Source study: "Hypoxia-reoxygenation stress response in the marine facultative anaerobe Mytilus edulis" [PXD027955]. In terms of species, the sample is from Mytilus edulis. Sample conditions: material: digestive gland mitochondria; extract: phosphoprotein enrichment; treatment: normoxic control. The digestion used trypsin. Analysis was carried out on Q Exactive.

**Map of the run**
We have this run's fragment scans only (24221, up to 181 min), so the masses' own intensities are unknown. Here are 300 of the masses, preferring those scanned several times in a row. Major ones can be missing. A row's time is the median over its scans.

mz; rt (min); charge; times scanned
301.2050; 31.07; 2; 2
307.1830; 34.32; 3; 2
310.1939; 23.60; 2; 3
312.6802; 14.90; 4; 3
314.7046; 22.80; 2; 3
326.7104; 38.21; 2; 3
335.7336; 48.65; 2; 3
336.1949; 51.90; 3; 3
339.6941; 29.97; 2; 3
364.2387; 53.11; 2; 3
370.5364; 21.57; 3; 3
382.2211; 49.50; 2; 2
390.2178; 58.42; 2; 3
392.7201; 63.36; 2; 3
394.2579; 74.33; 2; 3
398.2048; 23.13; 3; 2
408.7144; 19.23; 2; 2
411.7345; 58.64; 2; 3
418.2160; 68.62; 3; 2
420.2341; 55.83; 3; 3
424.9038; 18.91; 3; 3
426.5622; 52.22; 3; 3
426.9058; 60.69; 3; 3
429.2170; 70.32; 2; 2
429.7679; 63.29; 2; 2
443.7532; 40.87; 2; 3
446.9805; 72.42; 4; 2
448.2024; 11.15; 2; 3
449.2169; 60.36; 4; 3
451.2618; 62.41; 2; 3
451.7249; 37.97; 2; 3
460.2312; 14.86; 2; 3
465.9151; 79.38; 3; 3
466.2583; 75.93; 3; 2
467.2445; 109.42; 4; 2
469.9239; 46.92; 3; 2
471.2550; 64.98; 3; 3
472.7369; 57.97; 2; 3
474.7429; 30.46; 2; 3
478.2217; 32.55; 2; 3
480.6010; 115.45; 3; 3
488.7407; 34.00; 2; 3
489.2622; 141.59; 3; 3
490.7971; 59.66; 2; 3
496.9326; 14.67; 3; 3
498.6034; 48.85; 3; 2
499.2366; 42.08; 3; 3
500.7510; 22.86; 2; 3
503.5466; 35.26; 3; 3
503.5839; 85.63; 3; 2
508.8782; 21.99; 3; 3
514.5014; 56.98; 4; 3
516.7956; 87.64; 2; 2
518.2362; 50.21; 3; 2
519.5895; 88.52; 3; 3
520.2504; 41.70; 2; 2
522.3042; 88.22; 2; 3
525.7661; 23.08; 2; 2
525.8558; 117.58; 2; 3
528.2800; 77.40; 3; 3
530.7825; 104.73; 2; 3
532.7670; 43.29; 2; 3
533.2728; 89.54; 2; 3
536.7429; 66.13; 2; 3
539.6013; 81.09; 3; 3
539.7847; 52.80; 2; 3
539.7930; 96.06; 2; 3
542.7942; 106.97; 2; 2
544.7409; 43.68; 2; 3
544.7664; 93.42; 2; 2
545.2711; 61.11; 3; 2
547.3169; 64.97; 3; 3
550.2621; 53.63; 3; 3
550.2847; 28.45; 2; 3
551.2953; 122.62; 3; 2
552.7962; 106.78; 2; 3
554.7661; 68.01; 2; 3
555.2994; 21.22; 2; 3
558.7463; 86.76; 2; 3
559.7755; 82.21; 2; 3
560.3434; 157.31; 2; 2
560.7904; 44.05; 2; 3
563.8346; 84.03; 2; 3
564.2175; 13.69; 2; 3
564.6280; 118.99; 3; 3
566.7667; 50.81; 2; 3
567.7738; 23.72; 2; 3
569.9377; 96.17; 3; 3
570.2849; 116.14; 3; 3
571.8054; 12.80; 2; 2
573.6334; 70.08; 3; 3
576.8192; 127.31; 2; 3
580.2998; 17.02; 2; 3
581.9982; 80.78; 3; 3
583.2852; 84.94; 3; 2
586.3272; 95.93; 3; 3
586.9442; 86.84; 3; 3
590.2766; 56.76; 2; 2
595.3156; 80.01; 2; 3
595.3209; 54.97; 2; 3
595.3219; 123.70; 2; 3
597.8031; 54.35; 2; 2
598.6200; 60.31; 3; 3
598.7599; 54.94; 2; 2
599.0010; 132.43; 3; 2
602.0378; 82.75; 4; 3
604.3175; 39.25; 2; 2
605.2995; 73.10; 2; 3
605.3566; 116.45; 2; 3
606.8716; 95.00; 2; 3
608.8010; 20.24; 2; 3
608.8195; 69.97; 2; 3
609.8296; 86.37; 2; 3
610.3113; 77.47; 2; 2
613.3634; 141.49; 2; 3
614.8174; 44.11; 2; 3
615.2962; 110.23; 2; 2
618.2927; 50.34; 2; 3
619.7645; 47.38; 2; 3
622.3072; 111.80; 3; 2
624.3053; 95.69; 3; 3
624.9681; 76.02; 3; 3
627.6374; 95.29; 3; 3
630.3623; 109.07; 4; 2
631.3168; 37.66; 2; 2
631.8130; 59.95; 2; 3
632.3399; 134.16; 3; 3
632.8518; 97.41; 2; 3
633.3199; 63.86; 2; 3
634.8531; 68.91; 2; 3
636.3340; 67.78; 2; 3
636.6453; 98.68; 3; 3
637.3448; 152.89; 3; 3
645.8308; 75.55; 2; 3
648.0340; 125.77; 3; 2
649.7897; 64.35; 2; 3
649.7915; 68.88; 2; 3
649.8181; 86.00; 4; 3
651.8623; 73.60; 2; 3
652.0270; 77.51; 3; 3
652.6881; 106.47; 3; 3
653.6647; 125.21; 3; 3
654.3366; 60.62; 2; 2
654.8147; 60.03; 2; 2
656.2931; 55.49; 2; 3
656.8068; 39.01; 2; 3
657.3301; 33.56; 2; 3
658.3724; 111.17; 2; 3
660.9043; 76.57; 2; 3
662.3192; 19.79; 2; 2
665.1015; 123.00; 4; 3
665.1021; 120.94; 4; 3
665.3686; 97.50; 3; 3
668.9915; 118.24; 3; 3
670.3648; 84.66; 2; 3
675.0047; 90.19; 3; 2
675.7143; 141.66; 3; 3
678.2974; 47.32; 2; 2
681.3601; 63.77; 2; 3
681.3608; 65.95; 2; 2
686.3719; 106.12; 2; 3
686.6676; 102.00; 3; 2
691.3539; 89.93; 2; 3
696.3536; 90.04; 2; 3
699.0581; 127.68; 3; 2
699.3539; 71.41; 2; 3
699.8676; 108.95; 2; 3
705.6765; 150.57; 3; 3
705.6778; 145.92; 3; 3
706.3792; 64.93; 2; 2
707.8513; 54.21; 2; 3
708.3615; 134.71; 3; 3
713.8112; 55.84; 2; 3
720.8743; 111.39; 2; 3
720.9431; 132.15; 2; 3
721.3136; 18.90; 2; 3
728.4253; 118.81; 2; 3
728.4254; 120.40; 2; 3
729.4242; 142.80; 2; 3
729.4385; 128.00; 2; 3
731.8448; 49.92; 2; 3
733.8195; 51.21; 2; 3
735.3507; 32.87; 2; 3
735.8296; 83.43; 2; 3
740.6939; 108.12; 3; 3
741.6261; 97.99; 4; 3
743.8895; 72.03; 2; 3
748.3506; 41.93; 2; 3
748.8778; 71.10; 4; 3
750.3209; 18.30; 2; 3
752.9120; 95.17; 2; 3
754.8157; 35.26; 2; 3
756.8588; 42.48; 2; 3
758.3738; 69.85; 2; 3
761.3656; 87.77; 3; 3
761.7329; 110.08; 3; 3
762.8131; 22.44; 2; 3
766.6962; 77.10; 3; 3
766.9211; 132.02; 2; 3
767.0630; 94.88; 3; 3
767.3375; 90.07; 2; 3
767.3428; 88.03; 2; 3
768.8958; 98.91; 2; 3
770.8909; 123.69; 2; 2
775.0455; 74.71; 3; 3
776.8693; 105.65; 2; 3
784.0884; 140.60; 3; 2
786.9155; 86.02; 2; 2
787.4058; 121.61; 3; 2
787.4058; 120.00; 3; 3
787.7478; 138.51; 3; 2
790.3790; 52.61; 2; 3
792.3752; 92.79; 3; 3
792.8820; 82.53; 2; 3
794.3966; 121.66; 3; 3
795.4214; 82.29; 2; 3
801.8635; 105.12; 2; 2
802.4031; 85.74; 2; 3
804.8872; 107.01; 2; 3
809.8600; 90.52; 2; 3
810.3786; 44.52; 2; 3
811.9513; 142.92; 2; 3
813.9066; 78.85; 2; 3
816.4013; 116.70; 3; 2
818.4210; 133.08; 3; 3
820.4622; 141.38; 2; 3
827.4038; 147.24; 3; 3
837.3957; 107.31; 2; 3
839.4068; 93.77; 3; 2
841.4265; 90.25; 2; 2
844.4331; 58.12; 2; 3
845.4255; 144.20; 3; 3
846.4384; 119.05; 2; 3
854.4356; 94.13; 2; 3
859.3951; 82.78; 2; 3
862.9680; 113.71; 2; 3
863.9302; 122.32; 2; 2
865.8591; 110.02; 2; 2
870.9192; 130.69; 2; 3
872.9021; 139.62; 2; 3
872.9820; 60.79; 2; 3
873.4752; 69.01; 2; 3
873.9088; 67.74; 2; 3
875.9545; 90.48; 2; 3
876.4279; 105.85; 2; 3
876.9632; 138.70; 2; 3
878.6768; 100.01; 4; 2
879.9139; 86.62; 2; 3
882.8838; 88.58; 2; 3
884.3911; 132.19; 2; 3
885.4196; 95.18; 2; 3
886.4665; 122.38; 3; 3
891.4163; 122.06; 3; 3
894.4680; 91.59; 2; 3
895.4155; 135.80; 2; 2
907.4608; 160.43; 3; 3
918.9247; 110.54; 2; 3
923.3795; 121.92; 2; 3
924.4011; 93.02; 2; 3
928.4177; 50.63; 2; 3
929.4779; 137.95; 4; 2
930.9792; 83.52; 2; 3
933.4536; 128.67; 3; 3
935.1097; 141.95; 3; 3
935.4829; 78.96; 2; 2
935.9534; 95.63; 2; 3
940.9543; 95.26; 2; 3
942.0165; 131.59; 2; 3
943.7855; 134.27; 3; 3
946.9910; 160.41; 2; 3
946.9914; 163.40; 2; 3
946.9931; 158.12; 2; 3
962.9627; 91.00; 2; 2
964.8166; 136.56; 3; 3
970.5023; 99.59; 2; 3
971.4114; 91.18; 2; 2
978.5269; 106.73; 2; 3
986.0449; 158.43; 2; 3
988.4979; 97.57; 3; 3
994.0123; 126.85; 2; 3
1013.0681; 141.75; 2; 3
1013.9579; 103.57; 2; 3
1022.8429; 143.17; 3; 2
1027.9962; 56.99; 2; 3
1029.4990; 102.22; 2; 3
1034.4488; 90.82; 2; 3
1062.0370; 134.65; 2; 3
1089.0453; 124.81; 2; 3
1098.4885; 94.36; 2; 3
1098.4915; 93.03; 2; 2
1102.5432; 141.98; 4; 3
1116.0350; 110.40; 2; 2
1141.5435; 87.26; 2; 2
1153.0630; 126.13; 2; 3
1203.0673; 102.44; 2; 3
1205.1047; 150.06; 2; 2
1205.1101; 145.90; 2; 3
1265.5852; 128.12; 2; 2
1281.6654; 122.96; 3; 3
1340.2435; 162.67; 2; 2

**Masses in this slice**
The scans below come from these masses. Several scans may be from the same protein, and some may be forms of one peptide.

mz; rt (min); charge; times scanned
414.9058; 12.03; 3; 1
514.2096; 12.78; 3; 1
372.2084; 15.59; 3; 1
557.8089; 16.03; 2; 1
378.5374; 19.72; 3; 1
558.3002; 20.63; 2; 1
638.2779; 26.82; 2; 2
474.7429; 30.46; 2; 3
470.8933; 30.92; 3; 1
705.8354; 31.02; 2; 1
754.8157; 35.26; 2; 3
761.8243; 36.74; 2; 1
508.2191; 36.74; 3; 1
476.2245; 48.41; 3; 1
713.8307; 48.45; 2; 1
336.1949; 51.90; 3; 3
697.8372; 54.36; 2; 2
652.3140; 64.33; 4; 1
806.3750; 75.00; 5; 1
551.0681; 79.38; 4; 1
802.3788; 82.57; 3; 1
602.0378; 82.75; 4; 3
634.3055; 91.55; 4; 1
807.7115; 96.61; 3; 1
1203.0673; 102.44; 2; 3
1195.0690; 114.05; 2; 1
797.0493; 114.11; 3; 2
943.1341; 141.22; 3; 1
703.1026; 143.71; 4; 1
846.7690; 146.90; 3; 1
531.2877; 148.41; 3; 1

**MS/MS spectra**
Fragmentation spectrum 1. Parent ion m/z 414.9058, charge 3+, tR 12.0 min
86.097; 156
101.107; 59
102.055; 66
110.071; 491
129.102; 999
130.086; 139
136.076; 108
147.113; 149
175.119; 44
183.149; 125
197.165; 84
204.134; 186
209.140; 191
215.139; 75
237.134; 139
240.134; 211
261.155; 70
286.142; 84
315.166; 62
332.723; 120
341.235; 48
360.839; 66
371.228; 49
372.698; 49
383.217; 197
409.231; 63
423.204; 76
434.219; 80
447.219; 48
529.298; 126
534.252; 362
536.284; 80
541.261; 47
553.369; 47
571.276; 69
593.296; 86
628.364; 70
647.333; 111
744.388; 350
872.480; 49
Labelled peaks: y1 = 147.113 | y2 = 204.134 | y4 = 447.219 | y5 = 534.252 | y6 = 647.333 | y7 = 744.388 | y7++ = 372.698 | y8 = 872.480 | b3 = 371.228 | y1-H2O = 129.102 | y1-NH3 = 130.086 | y3-H2O = 315.166 | a1 = 101.107 | parent-NH3+++ = 409.231 | internal-PISNE = 541.261 | imm L/I = 86.097 | imm E = 102.055
Peptide: KLEKPISNEGK, 99%
Protein: Calreticulin (MEDL_18512, A0A8S3R7D4)

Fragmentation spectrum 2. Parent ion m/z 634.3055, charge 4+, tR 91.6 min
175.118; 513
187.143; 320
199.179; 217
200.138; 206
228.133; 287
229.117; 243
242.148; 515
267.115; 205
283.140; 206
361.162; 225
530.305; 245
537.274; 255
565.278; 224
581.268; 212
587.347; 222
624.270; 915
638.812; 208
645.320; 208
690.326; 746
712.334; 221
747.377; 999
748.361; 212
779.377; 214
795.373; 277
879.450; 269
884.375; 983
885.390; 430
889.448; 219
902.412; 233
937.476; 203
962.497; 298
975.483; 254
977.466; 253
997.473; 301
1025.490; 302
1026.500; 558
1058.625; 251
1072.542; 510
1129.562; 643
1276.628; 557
Labelled peaks: y6 = 587.347 | y7 = 747.377 | y9 = 975.483 | y10 = 1072.542 | y11 = 1129.562 | y11++ = 565.278 | y12 = 1276.628 | y12++ = 638.812 | y13++ = 712.334 | b2 = 228.133 | b6 = 624.270 | b7++ = 361.162 | b8 = 884.375 | b9 = 997.473 | a2 = 200.138 | internal-DI = 229.117 | internal-YLIM(+15.99) = 537.274
Peptide: NLHGDSPYLIM(+15.99)FGPDIC(+57.02)GPGTKK isolated at M+1, 75%
Protein: Calreticulin (MEDL_18512, A0A8S3R7D4), if the peptide is right

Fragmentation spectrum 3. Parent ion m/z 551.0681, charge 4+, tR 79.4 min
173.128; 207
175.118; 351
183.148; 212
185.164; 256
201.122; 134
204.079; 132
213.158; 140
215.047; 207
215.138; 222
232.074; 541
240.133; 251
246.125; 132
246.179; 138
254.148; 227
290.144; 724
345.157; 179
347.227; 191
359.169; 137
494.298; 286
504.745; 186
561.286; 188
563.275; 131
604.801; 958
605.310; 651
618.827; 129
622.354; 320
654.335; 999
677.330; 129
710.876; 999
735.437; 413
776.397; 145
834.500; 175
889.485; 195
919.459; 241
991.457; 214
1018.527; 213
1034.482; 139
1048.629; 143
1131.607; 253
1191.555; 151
Labelled peaks: y2 = 246.179 | y3 = 347.227 | y4 = 494.298 | y5 = 622.354 | y6 = 735.437 | y7 = 834.500 | y9 = 1048.629 | b11-H2O++ = 618.827 | a2 = 215.138
Peptide: LEKPISNEGK(+57.02)TLVIQFTVK, 20% / LEK(+57.02)PISNEGKTLVIQFTVK, 20%
These differ only in where the modification sits.
Protein: Calreticulin (MEDL_18512, A0A8S3R7D4), if the peptide is right

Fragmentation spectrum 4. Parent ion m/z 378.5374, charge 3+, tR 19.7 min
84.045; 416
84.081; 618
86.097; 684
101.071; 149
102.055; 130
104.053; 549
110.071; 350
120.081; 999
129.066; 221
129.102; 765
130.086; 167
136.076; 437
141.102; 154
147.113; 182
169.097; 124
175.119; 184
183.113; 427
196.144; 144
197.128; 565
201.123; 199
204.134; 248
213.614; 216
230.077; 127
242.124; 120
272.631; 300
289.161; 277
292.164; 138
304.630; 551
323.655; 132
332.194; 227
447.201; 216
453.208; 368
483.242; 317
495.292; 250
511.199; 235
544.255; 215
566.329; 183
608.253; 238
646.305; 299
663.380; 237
Labelled peaks: y1 = 147.113 | y2 = 204.134 | y4 = 495.292 | y5 = 566.329 | y6 = 663.380 | y6++ = 332.194 | y1-H2O = 129.102 | y1-NH3 = 130.086 | b4-H2O = 453.208 | a1 = 101.071 | imm Q-NH3 = 84.045 | imm K-NH3 = 84.081 | imm L/I = 86.097 | imm Y = 136.076
Peptide: QIDNPAYKGK, 99%
Protein: Calreticulin (MEDL_18512, A0A8S3R7D4)

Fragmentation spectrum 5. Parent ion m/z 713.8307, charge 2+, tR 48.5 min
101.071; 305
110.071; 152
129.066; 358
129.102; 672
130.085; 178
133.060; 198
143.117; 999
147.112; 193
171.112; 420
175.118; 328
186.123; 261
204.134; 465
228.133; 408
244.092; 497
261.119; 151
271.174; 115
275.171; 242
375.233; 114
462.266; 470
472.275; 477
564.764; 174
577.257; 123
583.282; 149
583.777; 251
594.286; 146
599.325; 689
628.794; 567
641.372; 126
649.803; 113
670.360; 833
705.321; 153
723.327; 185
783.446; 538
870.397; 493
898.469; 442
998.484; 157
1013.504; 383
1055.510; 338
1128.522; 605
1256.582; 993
Labelled peaks: y1 = 147.112 | y2 = 204.134 | y3 = 275.171 | y5 = 594.286 | y6 = 723.327 | y7 = 870.397 | y8 = 998.484 | y9 = 1055.510 | y11++ = 649.803 | b2 = 129.066 | b3 = 244.092 | y1-H2O = 129.102 | y1-NH3 = 130.085 | y2-H2O = 186.123 | y5-NH3 = 577.257 | y10-H2O++ = 583.282 | y10-NH3++ = 583.777 | a2 = 101.071 | parent-NH3++ = 705.321
Peptide: GADQGKFEW(+31.99)TAGK, 85%
Protein: Calreticulin (MEDL_18512, A0A8S3R7D4)

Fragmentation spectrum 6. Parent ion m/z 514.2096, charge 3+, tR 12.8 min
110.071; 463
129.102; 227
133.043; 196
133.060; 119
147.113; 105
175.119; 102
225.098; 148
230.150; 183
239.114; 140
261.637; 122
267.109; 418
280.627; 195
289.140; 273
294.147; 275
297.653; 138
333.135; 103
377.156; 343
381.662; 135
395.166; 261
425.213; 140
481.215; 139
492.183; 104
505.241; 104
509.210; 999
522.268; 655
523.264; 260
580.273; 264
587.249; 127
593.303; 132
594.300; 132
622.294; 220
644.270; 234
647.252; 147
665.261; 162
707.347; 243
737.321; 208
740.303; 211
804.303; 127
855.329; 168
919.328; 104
Labelled peaks: y1 = 147.113 | y5 = 587.249 | y6 = 644.270 | y7 = 804.303 | y8 = 919.328 | b2 = 267.109 | b3 = 395.166 | b4 = 509.210 | b5 = 622.294 | b6 = 737.321 | y1-H2O = 129.102 | b3-H2O = 377.156 | b4-NH3 = 492.183 | a2 = 239.114 | a4 = 481.215 | a5 = 594.300 | imm H = 110.071 | imm C(cam) = 133.043
Peptide: HEQNIDC(+57.02)GGGYM(+31.99)K, 85%
Protein: Calreticulin (MEDL_18512, A0A8S3R7D4)

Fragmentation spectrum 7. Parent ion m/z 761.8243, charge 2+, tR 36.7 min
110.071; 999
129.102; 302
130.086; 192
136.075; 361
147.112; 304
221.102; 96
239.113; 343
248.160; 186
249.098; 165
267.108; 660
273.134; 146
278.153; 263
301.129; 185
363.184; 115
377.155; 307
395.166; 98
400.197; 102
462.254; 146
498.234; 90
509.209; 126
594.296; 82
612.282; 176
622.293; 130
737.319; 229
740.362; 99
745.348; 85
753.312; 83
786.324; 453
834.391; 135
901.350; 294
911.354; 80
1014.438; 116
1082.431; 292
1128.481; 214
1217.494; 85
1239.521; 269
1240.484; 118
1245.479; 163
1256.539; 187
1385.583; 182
Compared with scan 6, this peptide measures about 17.97 Da lighter. Shared peaks include that scan's b2, b3, b4, b5, b6 and y1. Moved by the same mass: scan 6's y7 to 786.324, y8 to 901.350.
Labelled peaks: y1 = 147.112 | y2 = 278.153 | y4 = 498.234 | y6 = 612.282 | y7 = 786.324 | y8 = 901.350 | y9 = 1014.438 | y10 = 1128.481 | y11 = 1256.539 | y12 = 1385.583 | b2 = 267.108 | b3 = 395.166 | b4 = 509.209 | b5 = 622.293 | b6 = 737.319 | b7 = 911.354 | b10 = 1082.431 | b11 = 1245.479 | y1-H2O = 129.102 | y1-NH3 = 130.086 | y11-NH3 = 1239.521 | b2-H2O = 249.098 | b3-H2O = 377.155 | a2 = 239.113 | a5 = 594.296 | a11 = 1217.494 | parent-NH3++ = 753.312 | imm H = 110.071 | imm Y = 136.075
Peptide: HEQNIDC(+71.04)GGGYMK, 90%
Protein: Calreticulin (MEDL_18512, A0A8S3R7D4)

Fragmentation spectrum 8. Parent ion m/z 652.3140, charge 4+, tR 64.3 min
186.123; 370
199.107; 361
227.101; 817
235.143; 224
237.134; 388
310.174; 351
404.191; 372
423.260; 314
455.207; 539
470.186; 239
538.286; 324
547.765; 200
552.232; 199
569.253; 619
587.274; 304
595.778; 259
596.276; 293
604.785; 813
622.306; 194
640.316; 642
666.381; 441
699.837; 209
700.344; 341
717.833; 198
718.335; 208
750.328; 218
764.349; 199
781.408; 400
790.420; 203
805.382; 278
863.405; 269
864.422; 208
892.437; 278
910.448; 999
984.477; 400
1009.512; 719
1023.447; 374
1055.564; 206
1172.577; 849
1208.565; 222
Labelled peaks: y2 = 310.174 | y3 = 423.260 | y4 = 538.286 | y5 = 666.381 | y6 = 781.408 | y7 = 910.448 | y8 = 1009.512 | y9 = 1172.577 | y11++ = 699.837 | b2 = 186.123 | b3 = 404.191 | b5 = 640.316 | b9++ = 547.765 | b10 = 1208.565 | b10++ = 604.785 | b12++ = 717.833 | y7-H2O = 892.437 | b5-H2O = 622.306 | b10-H2O++ = 595.778 | b10-NH3++ = 596.276 | internal-PE-CO = 199.107 | internal-PE = 227.101 | internal-VH = 237.134 | internal-PEIDN = 569.253 | y11++ M+1 = 700.344 | b12++ M+1 = 718.335
Peptide: GKW(+31.99)VHPEIDNPEYVEDKDLYK, 90%
Protein: Calreticulin (MEDL_18512, A0A8S3R7D4)

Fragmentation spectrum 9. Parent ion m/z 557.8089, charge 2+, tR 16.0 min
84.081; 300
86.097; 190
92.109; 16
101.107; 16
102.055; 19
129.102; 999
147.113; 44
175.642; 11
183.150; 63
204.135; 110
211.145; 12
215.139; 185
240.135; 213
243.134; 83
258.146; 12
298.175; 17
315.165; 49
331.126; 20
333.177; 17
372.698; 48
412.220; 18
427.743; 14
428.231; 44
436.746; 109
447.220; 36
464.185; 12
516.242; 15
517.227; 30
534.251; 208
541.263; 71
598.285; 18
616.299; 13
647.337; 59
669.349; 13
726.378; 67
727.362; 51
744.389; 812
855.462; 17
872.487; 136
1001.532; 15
Compared with scan 1, this peptide measures about 128.09 Da lighter. The peaks in common include scan 1's y1, y2, y4, y5, y6, y7, y7++ and y8. Shifted by that mass: that scan's b3 to 243.134 (b2 here).
Labelled peaks: y1 = 147.113 | y2 = 204.135 | y3 = 333.177 | y4 = 447.220 | y5 = 534.251 | y6 = 647.337 | y7 = 744.389 | y7++ = 372.698 | y8 = 872.487 | y8++ = 436.746 | y9 = 1001.532 | b2 = 243.134 | y1-H2O = 129.102 | y3-H2O = 315.165 | y5-H2O = 516.242 | y5-NH3 = 517.227 | y7-H2O = 726.378 | y7-NH3 = 727.362 | y8-NH3 = 855.462 | y8-H2O++ = 427.743 | y8-NH3++ = 428.231 | a2 = 215.139 | internal-PI-CO = 183.150 | internal-PI = 211.145 | internal-EK-H2O = 240.135 | internal-EK = 258.146 | internal-PIS = 298.175 | internal-SNE = 331.126 | internal-PISN = 412.220 | internal-PISNE = 541.263 | internal-PISNEG = 598.285 | imm K-NH3 = 84.081 | imm L/I = 86.097 | imm K = 101.107 | imm E = 102.055
Peptide: LEKPISNEGK, 99%
Protein: Calreticulin (MEDL_18512, A0A8S3R7D4)

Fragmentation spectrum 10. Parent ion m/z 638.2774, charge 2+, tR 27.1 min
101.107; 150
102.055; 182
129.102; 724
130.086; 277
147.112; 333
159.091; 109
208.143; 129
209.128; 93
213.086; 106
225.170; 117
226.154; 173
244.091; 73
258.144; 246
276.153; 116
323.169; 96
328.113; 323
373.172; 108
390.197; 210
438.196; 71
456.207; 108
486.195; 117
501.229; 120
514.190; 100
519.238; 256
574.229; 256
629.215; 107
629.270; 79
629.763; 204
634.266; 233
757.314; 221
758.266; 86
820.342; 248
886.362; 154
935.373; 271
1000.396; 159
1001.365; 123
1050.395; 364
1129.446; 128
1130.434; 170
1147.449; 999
Labelled peaks: y1 = 147.112 | y2 = 276.153 | y3 = 390.197 | y4 = 519.238 | y5 = 634.266 | y6 = 820.342 | y7 = 935.373 | y8 = 1050.395 | y9 = 1147.449 | y9++ = 574.229 | b2 = 226.154 | b4 = 456.207 | b6 = 757.314 | b7 = 886.362 | b8 = 1000.396 | b9 = 1129.446 | y1-H2O = 129.102 | y1-NH3 = 130.086 | y2-H2O = 258.144 | y3-NH3 = 373.172 | y4-H2O = 501.229 | b2-H2O = 208.143 | b2-NH3 = 209.128 | b3-H2O = 323.169 | b4-H2O = 438.196 | a1 = 101.107 | parent-H2O++ = 629.270 | parent-NH3++ = 629.763 | internal-PD = 213.086 | internal-EN = 244.091 | internal-PDD = 328.113 | internal-PDDW = 514.190 | internal-PDDWD = 629.215 | imm E = 102.055 | imm W = 159.091
Peptide: KPDDWDENEK, 99%
Protein: Calreticulin (MEDL_18512, A0A8S3R7D4)

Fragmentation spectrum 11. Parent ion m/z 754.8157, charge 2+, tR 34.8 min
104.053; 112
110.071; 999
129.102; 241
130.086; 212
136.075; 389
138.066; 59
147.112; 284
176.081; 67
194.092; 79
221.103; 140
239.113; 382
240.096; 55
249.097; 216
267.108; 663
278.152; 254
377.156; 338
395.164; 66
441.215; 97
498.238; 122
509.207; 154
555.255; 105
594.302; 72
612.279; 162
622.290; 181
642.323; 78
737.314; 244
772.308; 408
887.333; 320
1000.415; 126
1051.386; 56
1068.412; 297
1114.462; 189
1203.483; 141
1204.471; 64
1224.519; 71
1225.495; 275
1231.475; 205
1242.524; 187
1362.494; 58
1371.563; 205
Against scan 7, the neutral mass is about 14.02 Da lighter. Shared peaks include that scan's b3, b4, b5, b6, y1, y2, y4 and y6. Moved by the same mass: that scan's b10 to 1068.412, b11 to 1231.475, y7 to 772.308, y8 to 887.333, y9 to 1000.415.
Labelled peaks: y1 = 147.112 | y2 = 278.152 | y3 = 441.215 | y4 = 498.238 | y5 = 555.255 | y6 = 612.279 | y7 = 772.308 | y8 = 887.333 | y9 = 1000.415 | y10 = 1114.462 | y11 = 1242.524 | y12 = 1371.563 | b2 = 267.108 | b3 = 395.164 | b4 = 509.207 | b5 = 622.290 | b6 = 737.314 | b10 = 1068.412 | b11 = 1231.475 | y1-H2O = 129.102 | y1-NH3 = 130.086 | y11-H2O = 1224.519 | y11-NH3 = 1225.495 | b2-H2O = 249.097 | b3-H2O = 377.156 | b10-NH3 = 1051.386 | a2 = 239.113 | a11 = 1203.483 | imm M = 104.053 | imm H = 110.071 | imm Y = 136.075
Peptide: HEQNIDC(+57.02)GGGYMK, 99%
Protein: Calreticulin (MEDL_18512, A0A8S3R7D4)

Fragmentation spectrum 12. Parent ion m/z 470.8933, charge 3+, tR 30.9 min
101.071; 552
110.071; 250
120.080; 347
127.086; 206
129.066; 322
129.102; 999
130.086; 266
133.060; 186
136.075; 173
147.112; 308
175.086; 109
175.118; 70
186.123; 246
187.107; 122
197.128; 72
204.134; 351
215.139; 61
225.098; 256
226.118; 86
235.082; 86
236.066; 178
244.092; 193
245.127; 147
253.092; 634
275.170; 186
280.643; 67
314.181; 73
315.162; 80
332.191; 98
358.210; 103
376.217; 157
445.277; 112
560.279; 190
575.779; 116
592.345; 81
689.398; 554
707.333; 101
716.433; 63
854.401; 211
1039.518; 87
Relative to scan 5, the neutral mass is about 15.99 Da lighter. Recurring here: scan 5's b2, b3, y1, y2 and y3. Moved by the same mass: scan 5's y6 to 707.333, y7 to 854.401, y9 to 1039.518.
Labelled peaks: y1 = 147.112 | y2 = 204.134 | y3 = 275.170 | y4 = 376.217 | y6 = 707.333 | y7 = 854.401 | y9 = 1039.518 | b2 = 129.066 | b3 = 244.092 | y1-H2O = 129.102 | y1-NH3 = 130.086 | y2-H2O = 186.123 | y2-NH3 = 187.107 | y4-H2O = 358.210 | y5-H2O = 560.279 | y5-H2O++ = 280.643 | y10-NH3++ = 575.779 | a2 = 101.071 | internal-QGK = 314.181 | imm F = 120.080
Peptide: GADQGKFEW(+15.99)TAGK, 75%
Protein: Calreticulin (MEDL_18512, A0A8S3R7D4), if the peptide is right

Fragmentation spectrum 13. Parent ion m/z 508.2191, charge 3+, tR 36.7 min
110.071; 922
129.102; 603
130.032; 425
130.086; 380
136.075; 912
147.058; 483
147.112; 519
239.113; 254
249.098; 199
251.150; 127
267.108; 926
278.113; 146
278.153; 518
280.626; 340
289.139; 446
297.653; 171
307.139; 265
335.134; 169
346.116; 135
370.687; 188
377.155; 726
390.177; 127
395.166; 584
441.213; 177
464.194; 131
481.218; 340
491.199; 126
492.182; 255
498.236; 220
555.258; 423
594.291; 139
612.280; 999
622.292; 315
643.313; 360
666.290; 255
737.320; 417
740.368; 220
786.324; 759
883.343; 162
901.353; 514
The same neutral mass as scan 7, in a different charge state and at about the same time. Recurring here: scan 7's b5, b6, y1, y2, y4, y6, y7 and y8.
Labelled peaks: y1 = 147.112 | y2 = 278.153 | y3 = 441.213 | y4 = 498.236 | y5 = 555.258 | y6 = 612.280 | y7 = 786.324 | y8 = 901.353 | b2 = 267.108 | b3 = 395.166 | b5 = 622.292 | b6 = 737.320 | y1-H2O = 129.102 | y1-NH3 = 130.086 | y8-H2O = 883.343 | b2-H2O = 249.098 | b3-H2O = 377.155 | b4-H2O = 491.199 | b4-NH3 = 492.182 | a2 = 239.113 | internal-GGY = 278.113 | internal-GGGY = 335.134 | internal-C(+71.04)GGG = 346.116 | imm H = 110.071 | imm Y = 136.075
Peptide: HEQNIDC(+71.04)GGGYMK, 90%
Protein: Calreticulin (MEDL_18512, A0A8S3R7D4)

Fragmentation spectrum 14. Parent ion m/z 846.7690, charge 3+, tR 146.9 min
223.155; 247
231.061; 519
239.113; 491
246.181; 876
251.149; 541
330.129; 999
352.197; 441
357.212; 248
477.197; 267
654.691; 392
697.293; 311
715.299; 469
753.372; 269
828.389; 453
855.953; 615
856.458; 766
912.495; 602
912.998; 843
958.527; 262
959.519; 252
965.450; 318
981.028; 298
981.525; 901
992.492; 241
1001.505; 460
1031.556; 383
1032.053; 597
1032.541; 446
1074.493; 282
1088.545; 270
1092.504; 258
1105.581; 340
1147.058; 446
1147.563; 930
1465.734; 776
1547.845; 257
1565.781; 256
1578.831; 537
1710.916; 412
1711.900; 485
Labelled peaks: y2 = 246.181 | y6 = 753.372 | y8 = 965.450 | y13 = 1547.845 | y14 = 1710.916 | y14++ = 855.953 | y15++ = 912.495 | y16++ = 981.028 | y17++ = 1031.556 | b2 = 231.061 | b3 = 330.129 | b4 = 477.197 | b6 = 715.299 | b7 = 828.389 | b9 = 1092.504 | b19++ = 1147.058 | y3-H2O = 357.212 | b6-H2O = 697.293 | b9-H2O = 1074.493 | b17-NH3++ = 992.492 | internal-HL-CO = 223.155 | internal-TH = 239.113 | internal-HL = 251.149 | internal-THL = 352.197 | y14++ M+1 = 856.458 | y15++ M+1 = 912.998 | y17++ M+1 = 1032.053 | b19++ M+1 = 1147.563
Peptide: DDVFTHLYTLIVRPDNTYEVK, 99%
Protein: Calreticulin (MEDL_18512, A0A8S3R7D4)

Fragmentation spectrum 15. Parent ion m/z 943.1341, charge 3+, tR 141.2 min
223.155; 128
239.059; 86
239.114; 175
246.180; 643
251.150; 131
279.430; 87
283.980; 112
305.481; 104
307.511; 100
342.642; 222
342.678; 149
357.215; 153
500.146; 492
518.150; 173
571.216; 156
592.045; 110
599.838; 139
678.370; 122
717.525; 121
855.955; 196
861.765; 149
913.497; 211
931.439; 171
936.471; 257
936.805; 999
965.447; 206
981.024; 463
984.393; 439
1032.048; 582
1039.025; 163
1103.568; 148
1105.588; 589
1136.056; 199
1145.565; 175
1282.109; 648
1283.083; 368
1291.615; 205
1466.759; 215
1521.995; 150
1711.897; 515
Labelled peaks: no ion series assigned
Peptide: not identified

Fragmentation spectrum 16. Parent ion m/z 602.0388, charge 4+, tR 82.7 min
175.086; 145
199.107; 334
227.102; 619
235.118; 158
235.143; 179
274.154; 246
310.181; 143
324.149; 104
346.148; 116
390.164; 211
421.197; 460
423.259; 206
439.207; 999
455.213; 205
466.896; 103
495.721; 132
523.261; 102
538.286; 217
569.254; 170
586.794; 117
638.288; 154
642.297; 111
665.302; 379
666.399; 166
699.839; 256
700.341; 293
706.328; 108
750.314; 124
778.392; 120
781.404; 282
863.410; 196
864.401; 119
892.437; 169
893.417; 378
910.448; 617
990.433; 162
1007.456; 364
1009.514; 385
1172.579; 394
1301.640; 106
Compared with scan 8, the neutral mass is about 201.10 Da lighter. Recurring here: scan 8's y3, y4, y6, y7, y8, y9 and y11++. Shifted by that mass: that scan's b5 to 439.207 (b3 here), b10 to 1007.456 (b8 here).
Labelled peaks: y3 = 423.259 | y4 = 538.286 | y6 = 781.404 | y7 = 910.448 | y8 = 1009.514 | y9 = 1172.579 | y9++ = 586.794 | y11++ = 699.839 | y11+++ = 466.896 | b3 = 439.207 | b5 = 665.302 | b6 = 778.392 | b7 = 893.417 | b8 = 1007.456 | y7-H2O = 892.437 | b3-H2O = 421.197 | b5-H2O++ = 324.149 | b8-NH3 = 990.433 | b8-NH3++ = 495.721 | a1 = 175.086 | a2 = 274.154 | internal-PE-CO = 199.107 | internal-PE = 227.102 | internal-HP = 235.118 | internal-PEY = 390.164 | internal-PEID = 455.213 | internal-PEIDN = 569.254 | y11++ M+1 = 700.341
Peptide: W(+15.99)VHPEIDNPEYVEDKDLYK, 65% / WVH(+15.99)PEIDNPEYVEDKDLYK, 10%
These differ only in where the modification sits.
Protein: Calreticulin (MEDL_18512, A0A8S3R7D4), if the peptide is right

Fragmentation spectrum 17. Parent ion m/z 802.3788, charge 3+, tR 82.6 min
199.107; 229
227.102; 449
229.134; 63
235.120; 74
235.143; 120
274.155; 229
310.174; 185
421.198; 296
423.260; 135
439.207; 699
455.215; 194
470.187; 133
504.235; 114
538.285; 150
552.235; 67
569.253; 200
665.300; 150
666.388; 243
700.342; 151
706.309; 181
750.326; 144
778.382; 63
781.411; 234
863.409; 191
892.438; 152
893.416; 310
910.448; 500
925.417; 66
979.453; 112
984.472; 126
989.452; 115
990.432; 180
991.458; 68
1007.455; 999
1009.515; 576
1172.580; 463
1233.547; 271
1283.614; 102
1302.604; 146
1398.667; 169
Against scan 8, the neutral mass is about 201.11 Da lighter. The peaks in common include that scan's y2, y3, y4, y6, y7, y8 and y9. Moved by the same mass, divided by the ion's charge: scan 8's b5 to 439.207 (b3 here), b10 to 1007.455 (b8 here), b10++ to 504.235 (b8++ here).
Labelled peaks: y2 = 310.174 | y3 = 423.260 | y4 = 538.285 | y6 = 781.411 | y7 = 910.448 | y8 = 1009.515 | y9 = 1172.580 | y11 = 1398.667 | b3 = 439.207 | b5 = 665.300 | b6 = 778.382 | b7 = 893.416 | b8 = 1007.455 | b8++ = 504.235 | b10 = 1233.547 | y7-H2O = 892.438 | y10-H2O = 1283.614 | b3-H2O = 421.198 | b8-H2O = 989.452 | b8-NH3 = 990.432 | b15-H2O++ = 925.417 | a2 = 274.155 | a8 = 979.453 | internal-PE-CO = 199.107 | internal-PE = 227.102 | internal-HP = 235.120 | internal-PEID = 455.215 | internal-PEIDN = 569.253
Peptide: W(+15.99)VHPEIDNPEYVEDKDLYK, 65% / WVH(+15.99)PEIDNPEYVEDKDLYK, 10%
These differ only in where the modification sits.
Protein: Calreticulin (MEDL_18512, A0A8S3R7D4), if the peptide is right

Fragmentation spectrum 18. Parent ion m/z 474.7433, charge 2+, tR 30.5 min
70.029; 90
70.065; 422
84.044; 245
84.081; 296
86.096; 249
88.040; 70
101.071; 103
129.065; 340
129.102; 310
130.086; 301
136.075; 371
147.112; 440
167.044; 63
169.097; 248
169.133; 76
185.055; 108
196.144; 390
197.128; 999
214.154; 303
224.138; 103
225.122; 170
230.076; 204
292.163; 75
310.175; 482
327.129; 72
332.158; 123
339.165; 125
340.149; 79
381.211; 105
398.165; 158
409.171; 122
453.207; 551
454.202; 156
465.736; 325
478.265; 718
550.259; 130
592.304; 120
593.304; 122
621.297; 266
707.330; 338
Against scan 4, this peptide measures about 185.12 Da lighter. Shared peaks include scan 4's y1. Moved by the same mass: scan 4's y4 to 310.175 (y2 here), y5 to 381.211 (y3 here), y6 to 478.265 (y4 here).
Labelled peaks: y1 = 147.112 | y2 = 310.175 | y3 = 381.211 | y4 = 478.265 | y5 = 592.304 | y6 = 707.330 | y1-H2O = 129.102 | y1-NH3 = 130.086 | y2-H2O = 292.163 | b2-H2O = 224.138 | b2-NH3 = 225.122 | b3-H2O = 339.165 | b3-NH3 = 340.149 | b4-H2O = 453.207 | b5-H2O = 550.259 | b6-H2O = 621.297 | a1 = 101.071 | a2 = 214.154 | parent-H2O++ = 465.736 | internal-PA = 169.097 | internal-DN = 230.076 | internal-DNP = 327.129 | internal-PAY = 332.158 | internal-DNPA = 398.165 | imm P = 70.065 | imm Q-NH3 = 84.044 | imm K-NH3 = 84.081 | imm L/I = 86.096 | imm D = 88.040 | imm Y = 136.075
Peptide: QIDNPAYK, 99%
Protein: Calreticulin (MEDL_18512, A0A8S3R7D4)

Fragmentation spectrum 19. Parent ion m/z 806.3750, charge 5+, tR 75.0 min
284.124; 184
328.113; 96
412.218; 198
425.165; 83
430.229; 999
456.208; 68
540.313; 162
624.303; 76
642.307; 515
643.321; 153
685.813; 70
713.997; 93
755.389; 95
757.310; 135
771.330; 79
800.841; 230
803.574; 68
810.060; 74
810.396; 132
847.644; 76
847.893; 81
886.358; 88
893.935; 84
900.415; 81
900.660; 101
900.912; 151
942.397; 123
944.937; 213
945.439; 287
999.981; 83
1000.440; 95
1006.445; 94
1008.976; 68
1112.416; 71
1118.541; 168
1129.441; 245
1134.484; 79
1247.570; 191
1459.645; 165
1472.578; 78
Against scan 10, the neutral mass is about 2752.30 Da heavier. The peaks in common include scan 10's b4, b6, b7 and b9.
Labelled peaks: y4 = 430.229 | y6 = 642.307 | y7 = 755.389 | y10 = 1118.541 | y16++ = 944.937 | y17++ = 1008.976 | y21+++ = 810.060 | b4 = 456.208 | b6 = 757.310 | b7 = 886.358 | b9 = 1129.441 | b11++ = 685.813 | b13++ = 800.841 | b16++ = 942.397 | b17++ = 1006.445 | b18+++ = 713.997 | y4-H2O = 412.218 | y6-H2O = 624.303 | y17-H2O++ = 999.981 | b9-NH3 = 1112.416 | internal-DPA = 284.124 | internal-PDD = 328.113 | internal-PDPD = 425.165 | internal-PADKK = 540.313 | internal-PEDWDK = 771.330 | y21+++ M+1 = 810.396 | y16++ M+1 = 945.439
Peptide: KPDDWDENEKIDDPADKKPEDWDKPEHIPDPDAK, 90%
Protein: Calreticulin (MEDL_18512, A0A8S3R7D4)

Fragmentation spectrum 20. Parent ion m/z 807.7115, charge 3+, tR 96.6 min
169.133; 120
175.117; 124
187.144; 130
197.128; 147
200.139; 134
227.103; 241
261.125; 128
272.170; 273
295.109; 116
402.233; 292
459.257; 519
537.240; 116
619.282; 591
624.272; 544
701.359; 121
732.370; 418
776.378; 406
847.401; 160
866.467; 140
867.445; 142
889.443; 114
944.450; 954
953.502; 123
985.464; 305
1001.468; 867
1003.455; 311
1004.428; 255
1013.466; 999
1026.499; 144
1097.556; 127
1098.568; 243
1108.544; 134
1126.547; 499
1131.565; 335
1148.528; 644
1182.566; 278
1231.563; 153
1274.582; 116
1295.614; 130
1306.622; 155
Labelled peaks: y4 = 402.233 | y5 = 459.257 | y6 = 619.282 | y7 = 732.370 | y8 = 847.401 | y9 = 944.450 | y10 = 1001.468 | y11 = 1148.528 | b5 = 537.240 | b6 = 624.272 | b9 = 1013.466 | b10 = 1126.547 | b10-H2O = 1108.544 | a2 = 200.139 | internal-IM(+15.99) = 261.125 | internal-M(+15.99)F = 295.109
Peptide: NLHGDSP(+15.99)YLIM(+15.99)FGPDIC(+57.02)GPGTK, 70%
Protein: Calreticulin (MEDL_18512, A0A8S3R7D4), if the peptide is right

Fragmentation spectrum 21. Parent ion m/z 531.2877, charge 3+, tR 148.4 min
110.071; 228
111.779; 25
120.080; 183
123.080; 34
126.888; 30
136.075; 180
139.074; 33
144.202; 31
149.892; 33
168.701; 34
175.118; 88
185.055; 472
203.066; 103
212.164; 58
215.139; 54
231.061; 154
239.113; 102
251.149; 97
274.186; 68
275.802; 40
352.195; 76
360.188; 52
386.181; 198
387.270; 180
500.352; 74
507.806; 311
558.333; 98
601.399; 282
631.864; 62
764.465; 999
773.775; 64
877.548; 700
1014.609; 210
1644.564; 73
Against scan 14, the neutral mass is about 946.44 Da lighter. Recurring here: that scan's b2. Moved by the same mass, divided by the ion's charge: that scan's y13 to 601.399 (y5 here), y14 to 764.465 (y6 here), y16++ to 507.806 (y8++ here), y17++ to 558.333 (y9++ here).
Labelled peaks: y1 = 175.118 | y2 = 274.186 | y3 = 387.270 | y4 = 500.352 | y5 = 601.399 | y6 = 764.465 | y7 = 877.548 | y8 = 1014.609 | y8++ = 507.806 | y9++ = 558.333 | y10++ = 631.864 | b2 = 231.061 | a2 = 203.066 | internal-TL = 215.139 | internal-TH = 239.113 | internal-HL = 251.149 | internal-THL = 352.195 | internal-FTH = 386.181 | imm H = 110.071 | imm F = 120.080 | imm Y = 136.075
Peptide: DDVFTHLYTLIVR, 99%
Protein: Calreticulin (MEDL_18512, A0A8S3R7D4)

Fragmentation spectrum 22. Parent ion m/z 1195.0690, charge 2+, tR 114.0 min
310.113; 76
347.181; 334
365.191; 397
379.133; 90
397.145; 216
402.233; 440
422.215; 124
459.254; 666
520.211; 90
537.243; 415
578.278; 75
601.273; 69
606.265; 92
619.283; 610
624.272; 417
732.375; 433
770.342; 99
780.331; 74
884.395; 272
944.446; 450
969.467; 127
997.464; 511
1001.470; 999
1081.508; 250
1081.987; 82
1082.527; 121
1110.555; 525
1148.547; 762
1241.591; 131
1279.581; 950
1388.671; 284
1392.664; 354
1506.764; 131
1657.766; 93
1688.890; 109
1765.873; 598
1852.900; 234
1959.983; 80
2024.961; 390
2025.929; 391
Labelled peaks: y4 = 402.233 | y5 = 459.254 | y6 = 619.283 | y7 = 732.375 | y9 = 944.446 | y10 = 1001.470 | y11 = 1148.547 | y12 = 1279.581 | y13 = 1392.664 | y16 = 1765.873 | y17 = 1852.900 | y19 = 2024.961 | y20++ = 1081.508 | b3 = 365.191 | b4 = 422.215 | b5 = 537.243 | b6 = 624.272 | b8 = 884.395 | b9 = 997.464 | b10 = 1110.555 | b11 = 1241.591 | b12 = 1388.671 | b15 = 1657.766 | y6-H2O = 601.273 | b3-H2O = 347.181 | b5-NH3 = 520.211 | b6-H2O = 606.265 | internal-HGD = 310.113 | internal-HGDS = 397.145
Peptide: NLHGDSPYLIMFGPDIC(+57.02)GPGTK, 99%
Protein: Calreticulin (MEDL_18512, A0A8S3R7D4)

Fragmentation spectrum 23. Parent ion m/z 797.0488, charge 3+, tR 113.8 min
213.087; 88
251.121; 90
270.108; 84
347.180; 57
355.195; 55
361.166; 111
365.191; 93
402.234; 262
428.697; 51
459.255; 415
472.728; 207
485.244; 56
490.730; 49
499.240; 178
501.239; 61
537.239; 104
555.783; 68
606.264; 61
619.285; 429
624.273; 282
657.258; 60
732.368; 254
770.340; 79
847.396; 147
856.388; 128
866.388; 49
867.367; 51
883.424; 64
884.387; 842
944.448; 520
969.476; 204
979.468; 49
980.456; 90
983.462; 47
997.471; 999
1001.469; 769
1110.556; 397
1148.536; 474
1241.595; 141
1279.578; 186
The same neutral mass as scan 22, in a different charge state and at about the same time. The peaks in common include that scan's y4, y5, y6, y7, y9, y10, y11 and y12.
Labelled peaks: y4 = 402.234 | y5 = 459.255 | y6 = 619.285 | y7 = 732.368 | y8 = 847.396 | y9 = 944.448 | y9++ = 472.728 | y10 = 1001.469 | y10++ = 501.239 | y11 = 1148.536 | y12 = 1279.578 | b3 = 365.191 | b5 = 537.239 | b6 = 624.273 | b7++ = 361.166 | b8 = 884.387 | b9 = 997.471 | b9++ = 499.240 | b10 = 1110.556 | b10++ = 555.783 | b11 = 1241.595 | y10-H2O = 983.462 | b3-H2O = 347.180 | b6-H2O = 606.264 | b8-NH3 = 867.367 | b9-H2O = 979.468 | b9-NH3++ = 490.730 | a8 = 856.388 | a9 = 969.476 | internal-PD = 213.087 | internal-GPD = 270.108
Peptide: NLHGDSPYLIMFGPDIC(+57.02)GPGTK, 99%
Protein: Calreticulin (MEDL_18512, A0A8S3R7D4)

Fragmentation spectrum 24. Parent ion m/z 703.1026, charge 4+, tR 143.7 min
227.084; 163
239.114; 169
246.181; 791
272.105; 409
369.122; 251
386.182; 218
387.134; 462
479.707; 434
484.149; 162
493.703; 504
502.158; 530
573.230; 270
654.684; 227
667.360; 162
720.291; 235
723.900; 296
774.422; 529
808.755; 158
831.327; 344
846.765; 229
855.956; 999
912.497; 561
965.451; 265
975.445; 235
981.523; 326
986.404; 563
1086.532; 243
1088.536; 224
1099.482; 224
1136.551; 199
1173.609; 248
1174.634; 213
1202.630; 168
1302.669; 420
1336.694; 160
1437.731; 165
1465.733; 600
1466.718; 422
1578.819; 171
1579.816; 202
Compared with scan 14, this peptide measures about 271.10 Da heavier. Recurring here: scan 14's y2, y8, y14++ and y15++. Shifted by that mass: scan 14's b2 to 502.158 (b4 here), b6 to 986.404 (b8 here), b7 to 1099.482 (b9 here).
Labelled peaks: y2 = 246.181 | y8 = 965.451 | y11++ = 667.360 | y12++ = 723.900 | y13++ = 774.422 | y14++ = 855.956 | y15++ = 912.497 | y21+++ = 846.765 | b2 = 272.105 | b3 = 387.134 | b4 = 502.158 | b8 = 986.404 | b8++ = 493.703 | b9 = 1099.482 | b19++ = 1136.551 | b3-H2O = 369.122 | b4-H2O = 484.149 | b7-H2O = 831.327 | internal-TH = 239.114 | internal-FTH = 386.182
Peptide: C(+39.99)KDDVFTHLYTLIVRPDNTYEVK, 75%
Protein: Calreticulin (MEDL_18512, A0A8S3R7D4), if the peptide is right

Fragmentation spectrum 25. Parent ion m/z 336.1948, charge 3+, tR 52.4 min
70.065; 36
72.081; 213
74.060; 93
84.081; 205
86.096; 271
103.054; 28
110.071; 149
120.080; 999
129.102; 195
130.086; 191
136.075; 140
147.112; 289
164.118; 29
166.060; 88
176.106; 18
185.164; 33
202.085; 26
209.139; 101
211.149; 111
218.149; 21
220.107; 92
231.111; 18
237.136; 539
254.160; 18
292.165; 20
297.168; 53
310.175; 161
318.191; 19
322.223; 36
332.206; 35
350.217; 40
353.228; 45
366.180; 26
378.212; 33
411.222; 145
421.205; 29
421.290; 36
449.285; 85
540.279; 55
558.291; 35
Labelled peaks: y1 = 147.112 | y1++ = 74.060 | y2 = 310.175 | y3 = 411.222 | y4 = 558.291 | b2 = 237.136 | b4 = 449.285 | y1-H2O = 129.102 | y1-NH3 = 130.086 | y2-H2O = 292.165 | y4-H2O = 540.279 | b3-H2O = 318.191 | a2 = 209.139 | a4 = 421.290 | internal-HVI = 350.217 | imm V = 72.081 | imm K-NH3 = 84.081 | imm L/I = 86.096 | imm H = 110.071 | imm F = 120.080 | imm Y = 136.075
Peptide: VHVIFTYK, 99%
Protein: Calreticulin (MEDL_18512, A0A8S3R7D4)

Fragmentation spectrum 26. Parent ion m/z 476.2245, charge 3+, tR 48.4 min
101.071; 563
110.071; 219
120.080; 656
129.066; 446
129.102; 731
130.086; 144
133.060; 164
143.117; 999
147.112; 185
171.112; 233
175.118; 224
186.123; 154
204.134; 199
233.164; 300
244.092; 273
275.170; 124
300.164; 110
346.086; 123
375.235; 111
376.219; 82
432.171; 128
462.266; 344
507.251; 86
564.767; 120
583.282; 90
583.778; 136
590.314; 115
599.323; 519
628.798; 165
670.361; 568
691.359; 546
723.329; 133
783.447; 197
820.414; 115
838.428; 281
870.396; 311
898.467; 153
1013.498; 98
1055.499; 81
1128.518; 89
Same neutral mass as scan 5, at another charge and at about the same time. Recurring here: scan 5's b2, b3, y1, y2, y3, y6 and y7.
Labelled peaks: y1 = 147.112 | y2 = 204.134 | y3 = 275.170 | y4 = 376.219 | y6 = 723.329 | y7 = 870.396 | b2 = 129.066 | b3 = 244.092 | y1-H2O = 129.102 | y1-NH3 = 130.086 | y2-H2O = 186.123 | y10-H2O++ = 583.282 | y10-NH3++ = 583.778 | a2 = 101.071 | imm F = 120.080
Peptide: GADQGKFEW(+31.99)TAGK, 90%
Protein: Calreticulin (MEDL_18512, A0A8S3R7D4)

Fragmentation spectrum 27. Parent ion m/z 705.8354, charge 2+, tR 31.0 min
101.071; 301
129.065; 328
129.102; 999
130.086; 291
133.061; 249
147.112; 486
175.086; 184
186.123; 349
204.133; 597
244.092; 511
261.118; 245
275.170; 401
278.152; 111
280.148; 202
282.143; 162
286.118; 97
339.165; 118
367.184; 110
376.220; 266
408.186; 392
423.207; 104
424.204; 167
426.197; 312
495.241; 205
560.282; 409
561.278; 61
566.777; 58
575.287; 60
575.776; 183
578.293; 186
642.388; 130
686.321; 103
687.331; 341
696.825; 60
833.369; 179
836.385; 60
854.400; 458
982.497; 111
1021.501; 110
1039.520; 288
Against scan 5, this peptide measures about 15.99 Da lighter. Shared peaks include scan 5's b2, b3, y1, y2 and y3. Moved by the same mass: scan 5's y5 to 578.293, y7 to 854.400, y8 to 982.497, y9 to 1039.520.
Labelled peaks: y1 = 147.112 | y2 = 204.133 | y3 = 275.170 | y4 = 376.220 | y5 = 578.293 | y7 = 854.400 | y8 = 982.497 | y9 = 1039.520 | b2 = 129.065 | b3 = 244.092 | b8 = 833.369 | y1-H2O = 129.102 | y1-NH3 = 130.086 | y2-H2O = 186.123 | y5-H2O = 560.282 | y7-H2O = 836.385 | y9-H2O = 1021.501 | y10-H2O++ = 575.287 | y10-NH3++ = 575.776 | b7-H2O = 686.321 | b8-H2O++ = 408.186 | a2 = 101.071 | parent-H2O++ = 696.825
Peptide: GADQGKFEW(+15.99)TAGK, 90%
Protein: Calreticulin (MEDL_18512, A0A8S3R7D4)

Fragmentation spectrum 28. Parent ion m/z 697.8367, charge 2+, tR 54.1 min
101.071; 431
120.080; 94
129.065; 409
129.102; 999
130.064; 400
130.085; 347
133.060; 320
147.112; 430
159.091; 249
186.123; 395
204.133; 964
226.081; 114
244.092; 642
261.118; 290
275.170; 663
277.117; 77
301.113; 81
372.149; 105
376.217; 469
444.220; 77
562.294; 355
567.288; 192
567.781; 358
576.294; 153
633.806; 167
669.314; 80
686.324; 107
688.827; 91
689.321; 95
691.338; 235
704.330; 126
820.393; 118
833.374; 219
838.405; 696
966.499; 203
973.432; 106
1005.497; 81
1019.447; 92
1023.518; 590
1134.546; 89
Relative to scan 27, this peptide measures about 16.00 Da lighter. Shared peaks include that scan's b2, b3, b8, y1, y2, y3 and y4. Moved by the same mass: scan 27's y5 to 562.294, y7 to 838.405, y8 to 966.499, y9 to 1023.518.
Labelled peaks: y1 = 147.112 | y2 = 204.133 | y3 = 275.170 | y4 = 376.217 | y5 = 562.294 | y6 = 691.338 | y7 = 838.405 | y8 = 966.499 | y9 = 1023.518 | y10++ = 576.294 | y11++ = 633.806 | b2 = 129.065 | b3 = 244.092 | b4 = 372.149 | b7 = 704.330 | b8 = 833.374 | b9 = 1019.447 | y1-H2O = 129.102 | y1-NH3 = 130.085 | y2-H2O = 186.123 | y7-H2O = 820.393 | y10-NH3 = 1134.546 | y10-H2O++ = 567.288 | y10-NH3++ = 567.781 | b3-H2O = 226.081 | b7-H2O = 686.324 | a2 = 101.071 | parent-H2O++ = 688.827 | parent-NH3++ = 689.321 | internal-FE = 277.117 | internal-DQG = 301.113 | imm F = 120.080 | imm W = 159.091
Peptide: GADQGKFEWTAGK, 99%
Protein: Calreticulin (MEDL_18512, A0A8S3R7D4)

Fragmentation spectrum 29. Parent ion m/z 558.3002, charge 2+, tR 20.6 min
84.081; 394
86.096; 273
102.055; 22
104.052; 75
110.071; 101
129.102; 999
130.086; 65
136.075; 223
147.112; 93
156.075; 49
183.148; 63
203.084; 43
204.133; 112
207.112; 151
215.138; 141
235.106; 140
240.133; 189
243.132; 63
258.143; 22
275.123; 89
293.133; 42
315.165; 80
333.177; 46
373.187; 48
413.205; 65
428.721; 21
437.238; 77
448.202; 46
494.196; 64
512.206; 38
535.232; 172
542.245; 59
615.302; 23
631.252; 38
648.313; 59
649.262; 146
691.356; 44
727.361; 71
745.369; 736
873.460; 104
Compared with scan 9, the neutral mass is about 0.98 Da heavier. Recurring here: that scan's b2, y1, y2 and y3. Shifted by that mass, divided by the ion's charge: scan 9's y4 to 448.202, y5 to 535.232, y6 to 648.313, y7 to 745.369, y7++ to 373.187.
Labelled peaks: y1 = 147.112 | y2 = 204.133 | y3 = 333.177 | y4 = 448.202 | y5 = 535.232 | y6 = 648.313 | y7 = 745.369 | y7++ = 373.187 | y8 = 873.460 | y8++ = 437.238 | b2 = 243.132 | y1-H2O = 129.102 | y1-NH3 = 130.086 | y3-H2O = 315.165 | y7-H2O = 727.361 | y8-NH3++ = 428.721 | a2 = 215.138 | internal-EK-H2O = 240.133 | internal-EK = 258.143 | internal-PISN(+0.98)E = 542.245 | imm K-NH3 = 84.081 | imm L/I = 86.096 | imm E = 102.055
Peptide: LEKPISN(+0.98)EGK, 99%
Protein: Calreticulin (MEDL_18512, A0A8S3R7D4)

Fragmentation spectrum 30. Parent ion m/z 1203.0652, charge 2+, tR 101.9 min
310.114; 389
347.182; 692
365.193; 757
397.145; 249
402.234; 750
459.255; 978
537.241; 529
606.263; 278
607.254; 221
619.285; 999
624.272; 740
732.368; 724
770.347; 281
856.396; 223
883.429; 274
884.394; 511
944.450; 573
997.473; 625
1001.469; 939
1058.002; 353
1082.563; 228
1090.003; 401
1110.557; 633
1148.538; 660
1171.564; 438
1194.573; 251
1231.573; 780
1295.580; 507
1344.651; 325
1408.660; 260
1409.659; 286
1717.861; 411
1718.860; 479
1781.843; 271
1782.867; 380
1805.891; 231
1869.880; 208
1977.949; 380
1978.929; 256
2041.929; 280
Relative to scan 23, the neutral mass is about 15.99 Da heavier. Recurring here: that scan's b10, y4, y5, y6, y7, y9, y10 and y11. Shifted by that mass: that scan's y12 to 1295.580.
Labelled peaks: y4 = 402.234 | y5 = 459.255 | y6 = 619.285 | y7 = 732.368 | y9 = 944.450 | y10 = 1001.469 | y11 = 1148.538 | y12 = 1295.580 | y13 = 1408.660 | y16 = 1781.843 | b3 = 365.193 | b5 = 537.241 | b6 = 624.272 | b8 = 884.394 | b9 = 997.473 | b10 = 1110.557 | y12-CH4SO = 1231.573 | y13-CH4SO = 1344.651 | y16-CH4SO = 1717.861 | b3-H2O = 347.182 | b6-H2O = 606.263 | a8 = 856.396 | a10 = 1082.563 | internal-HGD = 310.114 | internal-HGDS = 397.145 | y13 M+1 = 1409.659 | y16-CH4SO M+1 = 1718.860
Peptide: NLHGDSPYLIM(+15.99)FGPDIC(+57.02)GPGTK, 99%
Protein: Calreticulin (MEDL_18512, A0A8S3R7D4)

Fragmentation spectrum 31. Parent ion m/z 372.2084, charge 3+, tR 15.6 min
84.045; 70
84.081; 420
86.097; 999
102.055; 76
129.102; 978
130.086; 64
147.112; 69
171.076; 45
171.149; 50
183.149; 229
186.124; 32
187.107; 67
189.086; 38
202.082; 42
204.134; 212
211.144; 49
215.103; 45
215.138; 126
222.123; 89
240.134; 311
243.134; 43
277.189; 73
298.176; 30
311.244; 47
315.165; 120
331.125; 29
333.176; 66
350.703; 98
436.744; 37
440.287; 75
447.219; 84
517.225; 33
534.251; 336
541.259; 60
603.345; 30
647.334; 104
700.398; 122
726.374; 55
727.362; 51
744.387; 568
Same neutral mass as scan 9, in a different charge state and at about the same time. Recurring here: scan 9's y1, y2, y3, y4, y5, y6, y7 and y8++.
Labelled peaks: y1 = 147.112 | y2 = 204.134 | y3 = 333.176 | y4 = 447.219 | y5 = 534.251 | y6 = 647.334 | y7 = 744.387 | y8++ = 436.744 | b2 = 243.134 | y1-H2O = 129.102 | y1-NH3 = 130.086 | y2-H2O = 186.124 | y2-NH3 = 187.107 | y3-H2O = 315.165 | y5-NH3 = 517.225 | y7-H2O = 726.374 | y7-NH3 = 727.362 | a2 = 215.138 | internal-PI-CO = 183.149 | internal-SN = 202.082 | internal-PI = 211.144 | internal-PIS = 298.176 | internal-SNE = 331.125 | internal-PISNE = 541.259 | imm E-H2O = 84.045 | imm K-NH3 = 84.081 | imm L/I = 86.097 | imm E = 102.055
Peptide: LEKPISNEGK, 99%
Protein: Calreticulin (MEDL_18512, A0A8S3R7D4)

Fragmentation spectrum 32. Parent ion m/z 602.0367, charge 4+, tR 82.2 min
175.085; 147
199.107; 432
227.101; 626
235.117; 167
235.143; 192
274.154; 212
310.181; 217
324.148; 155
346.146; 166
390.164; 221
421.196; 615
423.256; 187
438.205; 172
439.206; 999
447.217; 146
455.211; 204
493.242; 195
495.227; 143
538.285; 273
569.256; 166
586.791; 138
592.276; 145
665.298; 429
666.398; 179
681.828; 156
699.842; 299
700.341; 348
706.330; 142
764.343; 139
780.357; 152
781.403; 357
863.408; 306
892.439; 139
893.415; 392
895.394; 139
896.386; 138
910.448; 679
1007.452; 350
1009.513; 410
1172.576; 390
Relative to scan 8, the neutral mass is about 201.11 Da lighter. The peaks in common include that scan's y3, y4, y6, y7, y8, y9 and y11++. Moved by the same mass: that scan's b5 to 439.206 (b3 here), b10 to 1007.452 (b8 here).
Labelled peaks: y3 = 423.256 | y4 = 538.285 | y6 = 781.403 | y7 = 910.448 | y8 = 1009.513 | y9 = 1172.576 | y9++ = 586.791 | y11++ = 699.842 | b3 = 439.206 | b5 = 665.298 | b7 = 893.415 | b8 = 1007.452 | y7-H2O = 892.439 | b3-H2O = 421.196 | b5-H2O++ = 324.148 | b7-H2O++ = 438.205 | b8-H2O++ = 495.227 | a1 = 175.085 | a2 = 274.154 | internal-PE-CO = 199.107 | internal-PE = 227.101 | internal-HP = 235.117 | internal-PEY = 390.164 | internal-PEID = 455.211 | internal-PEIDN = 569.256 | y11++ M+1 = 700.341
Peptide: W(+15.99)VHPEIDNPEYVEDKDLYK, 65% / WVH(+15.99)PEIDNPEYVEDKDLYK, 10%
These differ only in where the modification sits.
Protein: Calreticulin (MEDL_18512, A0A8S3R7D4), if the peptide is right

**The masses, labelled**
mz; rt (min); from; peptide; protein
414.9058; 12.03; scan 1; KLEKPISNEGK; Calreticulin (A0A8S3R7D4)
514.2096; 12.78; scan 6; HEQNIDC(+57.02)GGGYM(+31.99)K; Calreticulin (A0A8S3R7D4)
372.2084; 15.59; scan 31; LEKPISNEGK; Calreticulin (A0A8S3R7D4)
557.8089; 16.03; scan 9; LEKPISNEGK; Calreticulin (A0A8S3R7D4)
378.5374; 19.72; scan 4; QIDNPAYKGK; Calreticulin (A0A8S3R7D4)
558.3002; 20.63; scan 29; LEKPISN(+0.98)EGK; Calreticulin (A0A8S3R7D4)
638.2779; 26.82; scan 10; KPDDWDENEK; Calreticulin (A0A8S3R7D4)
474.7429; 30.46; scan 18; QIDNPAYK; Calreticulin (A0A8S3R7D4)
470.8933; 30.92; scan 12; GADQGKFEW(+15.99)TAGK (uncertain); Calreticulin (A0A8S3R7D4), if the peptide is right
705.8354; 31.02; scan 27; GADQGKFEW(+15.99)TAGK; Calreticulin (A0A8S3R7D4)
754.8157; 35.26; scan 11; HEQNIDC(+57.02)GGGYMK; Calreticulin (A0A8S3R7D4)
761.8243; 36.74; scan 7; HEQNIDC(+71.04)GGGYMK; Calreticulin (A0A8S3R7D4)
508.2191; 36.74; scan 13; HEQNIDC(+71.04)GGGYMK; Calreticulin (A0A8S3R7D4)
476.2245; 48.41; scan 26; GADQGKFEW(+31.99)TAGK; Calreticulin (A0A8S3R7D4)
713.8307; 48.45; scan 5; GADQGKFEW(+31.99)TAGK; Calreticulin (A0A8S3R7D4)
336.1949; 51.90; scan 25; VHVIFTYK; Calreticulin (A0A8S3R7D4)
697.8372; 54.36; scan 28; GADQGKFEWTAGK; Calreticulin (A0A8S3R7D4)
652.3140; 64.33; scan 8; GKW(+31.99)VHPEIDNPEYVEDKDLYK; Calreticulin (A0A8S3R7D4)
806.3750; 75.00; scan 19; KPDDWDENEKIDDPADKKPEDWDKPEHIPDPDAK; Calreticulin (A0A8S3R7D4)
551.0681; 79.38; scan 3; LEKPISNEGK(+57.02)TLVIQFTVK (only a guess); Calreticulin (A0A8S3R7D4), if the peptide is right
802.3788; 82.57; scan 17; W(+15.99)VHPEIDNPEYVEDKDLYK (uncertain); Calreticulin (A0A8S3R7D4), if the peptide is right
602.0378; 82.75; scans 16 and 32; W(+15.99)VHPEIDNPEYVEDKDLYK (uncertain); Calreticulin (A0A8S3R7D4), if the peptide is right
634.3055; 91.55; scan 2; NLHGDSPYLIM(+15.99)FGPDIC(+57.02)GPGTKK isolated at M+1 (uncertain); Calreticulin (A0A8S3R7D4), if the peptide is right
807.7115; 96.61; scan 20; NLHGDSP(+15.99)YLIM(+15.99)FGPDIC(+57.02)GPGTK (uncertain); Calreticulin (A0A8S3R7D4), if the peptide is right
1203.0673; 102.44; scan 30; NLHGDSPYLIM(+15.99)FGPDIC(+57.02)GPGTK; Calreticulin (A0A8S3R7D4)
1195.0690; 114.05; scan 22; NLHGDSPYLIMFGPDIC(+57.02)GPGTK; Calreticulin (A0A8S3R7D4)
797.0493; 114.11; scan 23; NLHGDSPYLIMFGPDIC(+57.02)GPGTK; Calreticulin (A0A8S3R7D4)
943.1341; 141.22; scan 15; unknown; -
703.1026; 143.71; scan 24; C(+39.99)KDDVFTHLYTLIVRPDNTYEVK (uncertain); Calreticulin (A0A8S3R7D4), if the peptide is right
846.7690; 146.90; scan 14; DDVFTHLYTLIVRPDNTYEVK; Calreticulin (A0A8S3R7D4)
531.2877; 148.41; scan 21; DDVFTHLYTLIVR; Calreticulin (A0A8S3R7D4)

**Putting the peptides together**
- Scans 1, 4, 5, 6, 7, 8, 9, 10, 11, 13, 14, 18, 19, 21, 22, 23, 25, 26, 27, 28, 29, 30 and 31: 13 peptides of Calreticulin (MEDL_18512, A0A8S3R7D4). These scans cover residues 42-54, 79-89, 99-111, 121-142, 144-151, 165-185, 215-248 and 279-307 of its 412 residues. Scans 2, 3, 12, 16, 17, 20, 24 and 32 may belong here too.